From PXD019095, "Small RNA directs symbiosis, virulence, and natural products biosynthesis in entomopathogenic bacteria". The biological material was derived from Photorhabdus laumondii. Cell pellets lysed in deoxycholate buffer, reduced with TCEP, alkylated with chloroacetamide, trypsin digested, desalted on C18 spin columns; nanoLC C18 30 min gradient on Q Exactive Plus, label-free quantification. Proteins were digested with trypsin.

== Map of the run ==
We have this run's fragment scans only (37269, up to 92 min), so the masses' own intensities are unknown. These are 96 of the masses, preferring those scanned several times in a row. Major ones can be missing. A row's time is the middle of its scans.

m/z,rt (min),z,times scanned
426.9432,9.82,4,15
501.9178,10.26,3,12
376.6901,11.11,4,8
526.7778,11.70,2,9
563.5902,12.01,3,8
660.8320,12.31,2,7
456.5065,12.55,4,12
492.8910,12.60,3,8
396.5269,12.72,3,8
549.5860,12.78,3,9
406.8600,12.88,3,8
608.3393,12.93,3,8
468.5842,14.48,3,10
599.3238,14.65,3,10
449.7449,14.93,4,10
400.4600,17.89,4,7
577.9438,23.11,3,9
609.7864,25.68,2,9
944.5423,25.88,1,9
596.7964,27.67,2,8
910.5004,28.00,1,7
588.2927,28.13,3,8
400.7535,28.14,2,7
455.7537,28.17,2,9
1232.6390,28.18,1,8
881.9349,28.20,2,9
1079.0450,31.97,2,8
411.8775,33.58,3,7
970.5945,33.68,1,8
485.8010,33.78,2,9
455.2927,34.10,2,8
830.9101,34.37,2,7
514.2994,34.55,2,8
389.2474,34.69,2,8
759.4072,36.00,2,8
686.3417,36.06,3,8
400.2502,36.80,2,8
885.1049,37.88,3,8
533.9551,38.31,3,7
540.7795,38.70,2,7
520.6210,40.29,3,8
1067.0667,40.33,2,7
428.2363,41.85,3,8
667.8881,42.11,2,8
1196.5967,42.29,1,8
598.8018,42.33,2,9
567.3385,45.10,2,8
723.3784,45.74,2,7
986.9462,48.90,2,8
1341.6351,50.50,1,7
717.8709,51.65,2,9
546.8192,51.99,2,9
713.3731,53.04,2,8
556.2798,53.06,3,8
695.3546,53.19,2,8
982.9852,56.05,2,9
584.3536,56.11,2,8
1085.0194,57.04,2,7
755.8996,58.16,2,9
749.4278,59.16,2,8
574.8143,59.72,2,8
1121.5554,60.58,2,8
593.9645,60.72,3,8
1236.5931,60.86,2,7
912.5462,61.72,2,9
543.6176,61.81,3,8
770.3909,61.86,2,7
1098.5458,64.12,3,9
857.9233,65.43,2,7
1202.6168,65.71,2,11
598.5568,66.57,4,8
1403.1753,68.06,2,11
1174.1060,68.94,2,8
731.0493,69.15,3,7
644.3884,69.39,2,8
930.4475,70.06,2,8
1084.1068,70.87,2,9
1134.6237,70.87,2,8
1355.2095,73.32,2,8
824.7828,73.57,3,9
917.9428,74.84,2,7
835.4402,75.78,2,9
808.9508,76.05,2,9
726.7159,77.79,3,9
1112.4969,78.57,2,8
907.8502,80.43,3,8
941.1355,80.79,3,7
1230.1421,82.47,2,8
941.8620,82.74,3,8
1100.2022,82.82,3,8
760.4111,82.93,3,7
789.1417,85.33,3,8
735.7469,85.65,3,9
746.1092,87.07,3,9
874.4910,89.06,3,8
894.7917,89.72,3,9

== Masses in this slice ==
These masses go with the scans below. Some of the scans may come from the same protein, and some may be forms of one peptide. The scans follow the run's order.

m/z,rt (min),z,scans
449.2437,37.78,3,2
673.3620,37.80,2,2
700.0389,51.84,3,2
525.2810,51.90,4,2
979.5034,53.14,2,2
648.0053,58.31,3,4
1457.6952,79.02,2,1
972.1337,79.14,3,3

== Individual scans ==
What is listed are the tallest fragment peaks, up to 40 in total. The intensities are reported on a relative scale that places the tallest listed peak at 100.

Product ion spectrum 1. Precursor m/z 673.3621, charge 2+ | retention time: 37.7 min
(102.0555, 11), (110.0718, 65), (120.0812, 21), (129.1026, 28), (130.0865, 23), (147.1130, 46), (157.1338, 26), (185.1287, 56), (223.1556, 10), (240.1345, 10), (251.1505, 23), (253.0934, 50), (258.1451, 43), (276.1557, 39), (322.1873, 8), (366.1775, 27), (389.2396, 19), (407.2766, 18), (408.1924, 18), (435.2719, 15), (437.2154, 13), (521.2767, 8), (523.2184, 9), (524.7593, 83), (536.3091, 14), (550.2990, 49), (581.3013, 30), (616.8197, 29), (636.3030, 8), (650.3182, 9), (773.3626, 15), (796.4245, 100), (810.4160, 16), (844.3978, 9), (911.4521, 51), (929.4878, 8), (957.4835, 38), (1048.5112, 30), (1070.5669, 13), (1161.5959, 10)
What each peak is: 147.11 = y(1) +K, 276.16 = y(2) +E, 389.24 = y(3) +I, 536.31 = y(4) +F, 796.42 = y(6) +PY, 911.45 = y(7) +D, 1048.51 = y(8) +H, 524.76 = y(8) 2+, 1161.60 = y(9) +L, 581.30 = y(9) 2+, 616.82 = y(10) 2+ +A, 185.13 = b(2) +IA, 435.27 = b(4) +LH, 550.30 = b(5) +D, 810.42 = b(7) +PY, 957.48 = b(8) +F, 1070.57 = b(9) +I, 129.10 = y(1)-H2O, 130.09 = y(1)-NH3, 258.15 = y(2)-H2O, 157.13 = a(2), 407.28 = a(4), 929.49 = a(8), 223.16 = internal LH-CO, 251.15 = internal LH, 253.09 = internal HD, 322.19 = internal ALH, 366.18 = internal LHD, 408.19 = internal PYF, 437.22 = internal ALHD, 521.28 = internal PYFI, 523.22 = internal DPYF, 650.32 = internal PYFIE, 102.06 = immonium E, 110.07 = immonium H, 120.08 = immonium F
Match: IALHDPYFIEK [0.99]
From: Citrate synthase (GPY51_02795, A0A6L9JJ64)

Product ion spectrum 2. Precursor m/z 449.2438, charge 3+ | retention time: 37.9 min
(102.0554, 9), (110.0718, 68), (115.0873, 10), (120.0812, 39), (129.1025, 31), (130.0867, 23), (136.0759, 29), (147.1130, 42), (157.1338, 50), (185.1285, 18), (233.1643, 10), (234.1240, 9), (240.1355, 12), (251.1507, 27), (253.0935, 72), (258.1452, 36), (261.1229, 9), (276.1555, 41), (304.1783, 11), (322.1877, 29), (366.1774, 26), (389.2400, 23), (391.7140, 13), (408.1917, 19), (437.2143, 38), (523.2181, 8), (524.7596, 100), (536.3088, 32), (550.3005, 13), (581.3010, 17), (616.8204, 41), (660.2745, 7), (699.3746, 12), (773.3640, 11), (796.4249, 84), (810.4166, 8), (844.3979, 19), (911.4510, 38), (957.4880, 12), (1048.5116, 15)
Same neutral mass as scan 1, in a different charge state and at about the same time. Shared peaks include scan 1's y(3), y(4), y(6), y(7), y(8), y(8) 2+, y(9) 2+ and y(10) 2+.
What each peak is: 147.11 = y(1) +K, 276.16 = y(2) +E, 389.24 = y(3) +I, 536.31 = y(4) +F, 699.37 = y(5) +Y, 796.42 = y(6) +P, 911.45 = y(7) +D, 1048.51 = y(8) +H, 524.76 = y(8) 2+, 581.30 = y(9) 2+ +L, 616.82 = y(10) 2+ +A, 185.13 = b(2) +IA, 550.30 = b(5) +LHD, 810.42 = b(7) +PY, 957.49 = b(8) +F, 129.10 = y(1)-H2O, 130.09 = y(1)-NH3, 258.15 = y(2)-H2O, 157.13 = a(2), 251.15 = internal LH, 253.09 = internal HD, 261.12 = internal PY, 322.19 = internal ALH, 366.18 = internal LHD, 408.19 = internal PYF, 437.21 = internal ALHD, 523.22 = internal DPYF, 102.06 = immonium E, 110.07 = immonium H, 120.08 = immonium F, 136.08 = immonium Y
Match: IALHDPYFIEK [0.99]
From: Citrate synthase (GPY51_02795, A0A6L9JJ64)

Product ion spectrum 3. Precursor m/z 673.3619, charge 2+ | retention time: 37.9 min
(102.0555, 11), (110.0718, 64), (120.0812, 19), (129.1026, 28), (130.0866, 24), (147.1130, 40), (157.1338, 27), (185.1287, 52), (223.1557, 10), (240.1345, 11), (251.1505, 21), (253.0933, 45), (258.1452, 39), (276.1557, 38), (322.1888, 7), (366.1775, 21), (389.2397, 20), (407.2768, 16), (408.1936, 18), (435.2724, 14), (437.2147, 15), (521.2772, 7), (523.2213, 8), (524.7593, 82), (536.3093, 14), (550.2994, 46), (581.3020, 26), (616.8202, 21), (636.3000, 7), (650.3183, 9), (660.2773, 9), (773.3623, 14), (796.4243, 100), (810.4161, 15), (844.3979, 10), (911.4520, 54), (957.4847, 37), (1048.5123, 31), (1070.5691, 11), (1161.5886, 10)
Same neutral mass as scan 2, at another charge and at about the same time. Recurring here: scan 2's y(3), y(4), y(6), y(7), y(8), y(8) 2+, y(9) 2+ and y(10) 2+.
What each peak is: 147.11 = y(1) +K, 276.16 = y(2) +E, 389.24 = y(3) +I, 536.31 = y(4) +F, 796.42 = y(6) +PY, 911.45 = y(7) +D, 1048.51 = y(8) +H, 524.76 = y(8) 2+, 1161.59 = y(9) +L, 581.30 = y(9) 2+, 616.82 = y(10) 2+ +A, 185.13 = b(2) +IA, 435.27 = b(4) +LH, 550.30 = b(5) +D, 810.42 = b(7) +PY, 957.48 = b(8) +F, 1070.57 = b(9) +I, 129.10 = y(1)-H2O, 130.09 = y(1)-NH3, 258.15 = y(2)-H2O, 157.13 = a(2), 407.28 = a(4), 223.16 = internal LH-CO, 251.15 = internal LH, 253.09 = internal HD, 322.19 = internal ALH, 366.18 = internal LHD, 408.19 = internal PYF, 437.21 = internal ALHD, 521.28 = internal PYFI, 523.22 = internal DPYF, 650.32 = internal PYFIE, 102.06 = immonium E, 110.07 = immonium H, 120.08 = immonium F
Match: IALHDPYFIEK [0.99]
From: Citrate synthase (GPY51_02795, A0A6L9JJ64)

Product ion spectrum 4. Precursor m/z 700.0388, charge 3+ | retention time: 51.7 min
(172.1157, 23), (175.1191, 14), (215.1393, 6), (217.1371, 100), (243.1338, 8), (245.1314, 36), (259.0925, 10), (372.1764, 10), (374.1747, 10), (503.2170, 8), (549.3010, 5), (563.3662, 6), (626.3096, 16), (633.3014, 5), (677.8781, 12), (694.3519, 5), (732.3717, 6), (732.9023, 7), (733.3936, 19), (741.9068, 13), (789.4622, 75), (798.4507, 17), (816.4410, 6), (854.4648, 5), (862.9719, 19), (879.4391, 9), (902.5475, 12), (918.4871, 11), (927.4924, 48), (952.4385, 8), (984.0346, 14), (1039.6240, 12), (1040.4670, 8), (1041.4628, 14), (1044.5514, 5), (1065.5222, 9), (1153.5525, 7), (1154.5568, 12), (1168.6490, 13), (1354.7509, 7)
What each peak is: 175.12 = y(1) +R, 563.37 = y(4) +FIK, 789.46 = y(6) +PE, 902.55 = y(7) +I, 1168.65 = y(9) +EH, 1354.75 = y(11) +SV, 677.88 = y(11) 2+, 741.91 = y(12) 2+ +Q, 798.45 = y(13) 2+ +I, 862.97 = y(14) 2+ +E, 927.49 = y(15) 2+ +E, 984.03 = y(16) 2+ +L, 245.13 = b(2) +ML, 374.17 = b(3) +E, 503.22 = b(4) +E, 732.90 = y(12)-H2O 2+, 733.39 = y(12)-NH3 2+, 854.46 = y(14)-NH3 2+, 918.49 = y(15)-H2O 2+, 217.14 = a(2), 215.14 = internal LE-CO, 243.13 = internal LE, 259.09 = internal EE, 372.18 = internal LEE
Match: MLEEIQSVEHIPEFIKR [0.99]
From: Citrate synthase (GPY51_02795, A0A6L9JJ64)

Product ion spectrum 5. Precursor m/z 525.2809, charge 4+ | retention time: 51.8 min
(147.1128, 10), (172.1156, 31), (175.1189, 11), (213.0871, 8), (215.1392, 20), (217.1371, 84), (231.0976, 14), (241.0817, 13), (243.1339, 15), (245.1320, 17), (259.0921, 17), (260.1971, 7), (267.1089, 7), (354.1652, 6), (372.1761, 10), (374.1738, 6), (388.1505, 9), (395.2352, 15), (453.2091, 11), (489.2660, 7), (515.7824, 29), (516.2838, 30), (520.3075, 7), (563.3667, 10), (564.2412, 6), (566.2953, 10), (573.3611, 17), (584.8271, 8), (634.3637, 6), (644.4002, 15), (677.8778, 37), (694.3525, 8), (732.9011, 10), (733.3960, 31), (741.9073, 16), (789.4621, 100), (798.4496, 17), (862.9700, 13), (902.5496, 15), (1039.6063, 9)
Same neutral mass as scan 4, in a different charge state and at about the same time. Shared peaks include that scan's y(1), y(4), y(6), y(7), y(11) 2+, y(12) 2+, y(13) 2+ and y(14) 2+.
What each peak is: 175.12 = y(1) +R, 563.37 = y(4) +FIK, 789.46 = y(6) +PE, 395.24 = y(6) 2+, 902.55 = y(7) +I, 1039.61 = y(8) +H, 520.31 = y(8) 2+, 584.83 = y(9) 2+ +E, 634.36 = y(10) 2+ +V, 677.88 = y(11) 2+ +S, 741.91 = y(12) 2+ +Q, 798.45 = y(13) 2+ +I, 862.97 = y(14) 2+ +E, 245.13 = b(2) +ML, 374.17 = b(3) +E, 732.90 = y(12)-H2O 2+, 733.40 = y(12)-NH3 2+, 217.14 = a(2), 215.14 = internal LE-CO, 231.10 = internal EE-CO, 241.08 = internal EE-H2O, 243.13 = internal LE, 259.09 = internal EE, 267.11 = internal EH, 354.17 = internal LEE-H2O, 372.18 = internal LEE, 453.21 = internal SVEH
Match: MLEEIQSVEHIPEFIKR [0.99]
From: Citrate synthase (GPY51_02795, A0A6L9JJ64)

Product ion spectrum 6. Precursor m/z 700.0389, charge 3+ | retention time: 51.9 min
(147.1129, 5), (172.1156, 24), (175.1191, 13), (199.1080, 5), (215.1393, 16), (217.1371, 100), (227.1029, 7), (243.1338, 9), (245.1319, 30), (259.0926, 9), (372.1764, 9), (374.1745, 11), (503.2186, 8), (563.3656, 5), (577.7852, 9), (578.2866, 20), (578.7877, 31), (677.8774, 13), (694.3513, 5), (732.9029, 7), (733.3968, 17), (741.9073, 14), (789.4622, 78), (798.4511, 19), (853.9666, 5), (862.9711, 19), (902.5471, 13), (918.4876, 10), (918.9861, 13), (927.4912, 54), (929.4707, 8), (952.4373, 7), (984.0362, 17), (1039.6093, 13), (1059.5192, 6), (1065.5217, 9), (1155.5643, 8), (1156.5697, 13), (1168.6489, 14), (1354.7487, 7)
Same precursor as scan 4 and at about the same time. The peaks in common include scan 4's y(9), y(11), y(11) 2+, y(12) 2+, y(13) 2+, y(14) 2+, y(15) 2+ and y(16) 2+.
What each peak is: 175.12 = y(1) +R, 563.37 = y(4) +FIK, 789.46 = y(6) +PE, 902.55 = y(7) +I, 1039.61 = y(8) +H, 1168.65 = y(9) +E, 1354.75 = y(11) +SV, 677.88 = y(11) 2+, 741.91 = y(12) 2+ +Q, 798.45 = y(13) 2+ +I, 862.97 = y(14) 2+ +E, 927.49 = y(15) 2+ +E, 984.04 = y(16) 2+ +L, 245.13 = b(2) +ML, 374.17 = b(3) +E, 503.22 = b(4) +E, 732.90 = y(12)-H2O 2+, 733.40 = y(12)-NH3 2+, 853.97 = y(14)-H2O 2+, 918.49 = y(15)-H2O 2+, 918.99 = y(15)-NH3 2+, 217.14 = a(2), 199.11 = internal PE-CO, 215.14 = internal LE-CO, 227.10 = internal PE, 243.13 = internal LE, 259.09 = internal EE, 372.18 = internal LEE
Match: MLEEIQSVEHIPEFIKR [0.99]
From: Citrate synthase (GPY51_02795, A0A6L9JJ64)

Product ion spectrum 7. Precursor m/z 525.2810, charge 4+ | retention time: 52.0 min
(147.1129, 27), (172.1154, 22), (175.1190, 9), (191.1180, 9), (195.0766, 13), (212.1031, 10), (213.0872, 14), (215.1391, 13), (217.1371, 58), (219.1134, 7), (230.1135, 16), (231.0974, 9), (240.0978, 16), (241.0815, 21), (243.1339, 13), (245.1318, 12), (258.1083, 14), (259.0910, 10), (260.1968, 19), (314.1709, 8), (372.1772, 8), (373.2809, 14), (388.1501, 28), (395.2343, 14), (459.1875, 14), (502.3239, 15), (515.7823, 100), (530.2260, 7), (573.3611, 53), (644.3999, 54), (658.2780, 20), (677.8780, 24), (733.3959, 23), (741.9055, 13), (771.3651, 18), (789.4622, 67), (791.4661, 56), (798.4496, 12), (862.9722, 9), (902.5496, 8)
The same neutral mass as scan 6, at another charge and at about the same time. Recurring here: that scan's b(2), y(1), y(6), y(7), y(11) 2+, y(12) 2+, y(13) 2+ and y(14) 2+.
What each peak is: 175.12 = y(1) +R, 789.46 = y(6), 395.23 = y(6) 2+, 902.55 = y(7) +I, 677.88 = y(11) 2+, 741.91 = y(12) 2+ +Q, 798.45 = y(13) 2+ +I, 862.97 = y(14) 2+ +E, 245.13 = b(2) +ML, 733.40 = y(12)-NH3 2+, 217.14 = a(2), 372.18 = internal LEE
Match: MLEEIQSVEHIPEFIKR [0.99]
From: Citrate synthase (GPY51_02795, A0A6L9JJ64)

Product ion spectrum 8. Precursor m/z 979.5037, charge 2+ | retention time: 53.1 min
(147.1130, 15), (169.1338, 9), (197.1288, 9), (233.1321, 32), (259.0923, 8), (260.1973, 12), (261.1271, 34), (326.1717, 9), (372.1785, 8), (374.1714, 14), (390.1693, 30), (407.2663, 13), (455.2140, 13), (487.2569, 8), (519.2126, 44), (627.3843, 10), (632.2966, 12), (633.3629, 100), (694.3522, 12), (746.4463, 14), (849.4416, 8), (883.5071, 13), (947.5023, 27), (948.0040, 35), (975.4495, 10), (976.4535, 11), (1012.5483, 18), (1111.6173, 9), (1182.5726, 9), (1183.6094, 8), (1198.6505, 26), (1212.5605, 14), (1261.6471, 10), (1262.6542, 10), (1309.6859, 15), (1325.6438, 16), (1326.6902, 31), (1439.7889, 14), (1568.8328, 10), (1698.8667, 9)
What each peak is: 147.11 = y(1) +K, 260.20 = y(2) +I, 407.27 = y(3) +F, 633.36 = y(5) +PE, 746.45 = y(6) +I, 883.51 = y(7) +H, 1012.55 = y(8) +E, 1111.62 = y(9) +V, 1198.65 = y(10) +S, 1439.79 = y(12) +IQ, 1568.83 = y(13) +E, 849.44 = y(14) 2+ +E, 261.13 = b(2) +M[+15.9949]L, 390.17 = b(3) +E, 519.21 = b(4) +E, 632.30 = b(5) +I, 1212.56 = b(10), 1325.64 = b(11) +I, 1309.69 = y(11)-NH3, 197.13 = b(2)-CH4SO, 326.17 = b(3)-CH4SO, 455.21 = b(4)-CH4SO, 1261.65 = b(11)-CH4SO, 233.13 = a(2), 947.50 = p-CH4SO 2+, 259.09 = internal EE, 372.18 = internal LEE, 374.17 = internal PEF, 487.26 = internal IPEF, 948.00 = p-CH4SO 2+ isotope, 1262.65 = b(11)-CH4SO isotope
Match: M[+15.9949]LEEIQSVEHIPEFIK [0.99]
From: Citrate synthase (GPY51_02795, A0A6L9JJ64)

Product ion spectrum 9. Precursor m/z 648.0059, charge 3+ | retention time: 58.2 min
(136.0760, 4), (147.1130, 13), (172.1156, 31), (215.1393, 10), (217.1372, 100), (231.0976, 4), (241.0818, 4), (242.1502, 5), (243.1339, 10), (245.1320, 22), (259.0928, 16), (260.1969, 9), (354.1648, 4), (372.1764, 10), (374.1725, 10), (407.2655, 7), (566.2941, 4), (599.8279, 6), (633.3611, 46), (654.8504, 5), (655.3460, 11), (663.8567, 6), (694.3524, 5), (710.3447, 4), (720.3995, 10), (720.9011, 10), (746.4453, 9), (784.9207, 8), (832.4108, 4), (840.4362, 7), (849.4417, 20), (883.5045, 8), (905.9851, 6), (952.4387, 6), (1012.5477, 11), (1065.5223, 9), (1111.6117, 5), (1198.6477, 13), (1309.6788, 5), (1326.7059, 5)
Relative to scan 8, the neutral mass is about 16.00 Da lighter. Shared peaks include scan 8's y(3), y(5), y(6), y(7), y(8), y(9), y(10) and y(14) 2+. Moved by the same mass: scan 8's b(2) to 245.13, b(3) to 374.17.
What each peak is: 147.11 = y(1) +K, 260.20 = y(2) +I, 407.27 = y(3) +F, 633.36 = y(5) +PE, 746.45 = y(6) +I, 883.50 = y(7) +H, 1012.55 = y(8) +E, 1111.61 = y(9) +V, 1198.65 = y(10) +S, 599.83 = y(10) 2+, 1326.71 = y(11) +Q, 663.86 = y(11) 2+, 720.40 = y(12) 2+ +I, 784.92 = y(13) 2+ +E, 849.44 = y(14) 2+ +E, 905.99 = y(15) 2+ +L, 245.13 = b(2) +ML, 374.17 = b(3) +E, 654.85 = y(11)-H2O 2+, 840.44 = y(14)-H2O 2+, 217.14 = a(2), 215.14 = internal LE-CO, 231.10 = internal EE-CO, 241.08 = internal EE-H2O, 242.15 = internal IQ, 243.13 = internal LE, 259.09 = internal EE, 354.16 = internal LEE-H2O, 372.18 = internal LEE, 720.90 = y(12) 2+ isotope
Match: MLEEIQSVEHIPEFIK [0.99]
From: Citrate synthase (GPY51_02795, A0A6L9JJ64)

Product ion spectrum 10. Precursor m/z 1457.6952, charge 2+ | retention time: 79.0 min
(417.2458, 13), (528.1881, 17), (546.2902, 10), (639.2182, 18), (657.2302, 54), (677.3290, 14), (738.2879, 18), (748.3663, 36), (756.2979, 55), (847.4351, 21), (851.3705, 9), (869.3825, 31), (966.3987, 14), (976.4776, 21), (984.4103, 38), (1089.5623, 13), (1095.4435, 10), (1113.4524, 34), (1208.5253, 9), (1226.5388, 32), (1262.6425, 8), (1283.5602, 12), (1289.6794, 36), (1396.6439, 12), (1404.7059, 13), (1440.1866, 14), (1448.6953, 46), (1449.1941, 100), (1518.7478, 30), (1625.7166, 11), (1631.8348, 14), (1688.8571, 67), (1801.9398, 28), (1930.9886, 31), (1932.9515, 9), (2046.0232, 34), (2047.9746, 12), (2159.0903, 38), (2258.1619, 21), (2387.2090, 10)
What each peak is: 417.25 = y(3) +LER, 546.29 = y(4) +E, 677.33 = y(5) +M, 748.37 = y(6) +A, 847.44 = y(7) +V, 976.48 = y(8) +E, 1089.56 = y(9) +L, 1289.68 = y(11) +SL, 1404.71 = y(12) +D, 1518.75 = y(13) +N, 1631.83 = y(14) +L, 1688.86 = y(15) +G, 1801.94 = y(16) +L, 1930.99 = y(17) +E, 2046.02 = y(18) +D, 2159.09 = y(19) +L, 2258.16 = y(20) +V, 2387.21 = y(21) +E, 1262.64 = y(22) 2+ +H, 528.19 = b(4), 657.23 = b(5) +E, 756.30 = b(6) +V, 869.38 = b(7) +L, 984.41 = b(8) +D, 1113.45 = b(9) +E, 1226.54 = b(10) +L, 1283.56 = b(11) +G, 1396.64 = b(12) +L, 1625.72 = b(14) +ND, 639.22 = b(5)-H2O, 738.29 = b(6)-H2O, 851.37 = b(7)-H2O, 966.40 = b(8)-H2O, 1095.44 = b(9)-H2O, 1208.53 = b(10)-H2O, 1448.70 = p-H2O 2+, 1449.19 = p-NH3 2+
Match: ETC[+57.0215]HEVLDELGLNDSLLEVAMELER [0.99]
From: Citrate synthase (GPY51_02795, A0A6L9JJ64)

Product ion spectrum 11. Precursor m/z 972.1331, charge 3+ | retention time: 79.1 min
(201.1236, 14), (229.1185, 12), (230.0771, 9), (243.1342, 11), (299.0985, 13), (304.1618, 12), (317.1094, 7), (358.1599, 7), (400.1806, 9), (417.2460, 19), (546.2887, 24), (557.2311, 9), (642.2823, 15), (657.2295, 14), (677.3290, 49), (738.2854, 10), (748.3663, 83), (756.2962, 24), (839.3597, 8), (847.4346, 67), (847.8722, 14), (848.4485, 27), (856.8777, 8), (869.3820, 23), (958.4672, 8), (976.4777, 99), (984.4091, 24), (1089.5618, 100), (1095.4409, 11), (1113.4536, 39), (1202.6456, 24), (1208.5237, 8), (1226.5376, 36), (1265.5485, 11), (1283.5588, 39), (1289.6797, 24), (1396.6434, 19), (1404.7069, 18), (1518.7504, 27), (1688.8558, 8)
Same neutral mass as scan 10, in a different charge state and at about the same time. The peaks in common include scan 10's y(6), y(7), y(8), y(9), y(11), y(12), y(13) and y(15).
What each peak is: 304.16 = y(2) +ER, 417.25 = y(3) +L, 546.29 = y(4) +E, 677.33 = y(5) +M, 748.37 = y(6) +A, 847.43 = y(7) +V, 976.48 = y(8) +E, 1089.56 = y(9) +L, 1202.65 = y(10) +L, 1289.68 = y(11) +S, 1404.71 = y(12) +D, 1518.75 = y(13) +N, 1688.86 = y(15) +GL, 657.23 = b(5), 756.30 = b(6) +V, 869.38 = b(7) +L, 984.41 = b(8) +D, 1113.45 = b(9) +E, 557.23 = b(9) 2+, 1226.54 = b(10) +L, 1283.56 = b(11) +G, 642.28 = b(11) 2+, 1396.64 = b(12) +L, 856.88 = b(15) 2+ +NDS, 958.47 = y(8)-H2O, 738.29 = b(6)-H2O, 1095.44 = b(9)-H2O, 1208.52 = b(10)-H2O, 1265.55 = b(11)-H2O, 847.87 = b(15)-H2O 2+, 201.12 = internal SL, 229.12 = internal EV, 230.08 = internal ND, 243.13 = internal EL, 299.10 = internal NDS-H2O, 317.11 = internal NDS, 358.16 = internal LDE, 400.18 = internal GLND, 848.45 = y(7) isotope
Match: ETC[+57.0215]HEVLDELGLNDSLLEVAMELER [0.99]
From: Citrate synthase (GPY51_02795, A0A6L9JJ64)

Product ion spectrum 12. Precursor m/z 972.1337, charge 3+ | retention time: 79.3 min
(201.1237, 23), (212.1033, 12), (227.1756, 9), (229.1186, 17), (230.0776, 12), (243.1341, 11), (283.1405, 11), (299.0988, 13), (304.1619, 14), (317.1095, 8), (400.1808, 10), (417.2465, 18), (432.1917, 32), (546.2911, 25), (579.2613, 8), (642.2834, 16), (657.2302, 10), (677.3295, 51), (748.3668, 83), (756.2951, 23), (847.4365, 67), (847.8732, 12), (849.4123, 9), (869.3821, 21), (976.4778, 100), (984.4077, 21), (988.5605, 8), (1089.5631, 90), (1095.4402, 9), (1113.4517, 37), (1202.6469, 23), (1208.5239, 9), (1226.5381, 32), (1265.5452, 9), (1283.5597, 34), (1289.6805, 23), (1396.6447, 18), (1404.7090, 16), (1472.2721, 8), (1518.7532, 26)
The same precursor as scan 11 and at about the same time. The peaks in common include scan 11's y(6), y(7), y(8), y(9), y(10), y(11), y(12) and y(13).
What each peak is: 304.16 = y(2) +ER, 417.25 = y(3) +L, 546.29 = y(4) +E, 677.33 = y(5) +M, 748.37 = y(6) +A, 847.44 = y(7) +V, 976.48 = y(8) +E, 1089.56 = y(9) +L, 1202.65 = y(10) +L, 1289.68 = y(11) +S, 1404.71 = y(12) +D, 1518.75 = y(13) +N, 657.23 = b(5), 756.30 = b(6) +V, 869.38 = b(7) +L, 984.41 = b(8) +D, 1113.45 = b(9) +E, 1226.54 = b(10) +L, 1283.56 = b(11) +G, 642.28 = b(11) 2+, 1396.64 = b(12) +L, 1095.44 = b(9)-H2O, 1208.52 = b(10)-H2O, 1265.55 = b(11)-H2O, 847.87 = b(15)-H2O 2+, 201.12 = internal SL, 227.18 = internal LL, 229.12 = internal EV, 230.08 = internal ND, 243.13 = internal EL, 299.10 = internal NDS-H2O, 317.11 = internal NDS, 400.18 = internal GLND
Match: ETC[+57.0215]HEVLDELGLNDSLLEVAMELER [0.99]
From: Citrate synthase (GPY51_02795, A0A6L9JJ64)

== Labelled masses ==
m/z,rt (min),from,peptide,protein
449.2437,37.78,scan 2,IALHDPYFIEK,Citrate synthase (A0A6L9JJ64)
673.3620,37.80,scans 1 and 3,IALHDPYFIEK,Citrate synthase (A0A6L9JJ64)
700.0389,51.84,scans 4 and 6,MLEEIQSVEHIPEFIKR,Citrate synthase (A0A6L9JJ64)
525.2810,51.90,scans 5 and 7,MLEEIQSVEHIPEFIKR,Citrate synthase (A0A6L9JJ64)
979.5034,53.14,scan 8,M[+15.9949]LEEIQSVEHIPEFIK,Citrate synthase (A0A6L9JJ64)
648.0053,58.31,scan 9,MLEEIQSVEHIPEFIK,Citrate synthase (A0A6L9JJ64)
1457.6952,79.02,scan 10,ETC[+57.0215]HEVLDELGLNDSLLEVAMELER,Citrate synthase (A0A6L9JJ64)
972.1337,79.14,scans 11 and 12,ETC[+57.0215]HEVLDELGLNDSLLEVAMELER,Citrate synthase (A0A6L9JJ64)

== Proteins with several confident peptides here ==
- Scans 1, 2, 3, 4, 5, 6, 7, 8, 9, 10, 11 and 12: 4 peptides of Citrate synthase (GPY51_02795, A0A6L9JJ64). These scans cover residues 275-291 and 321-356 of its 427 residues.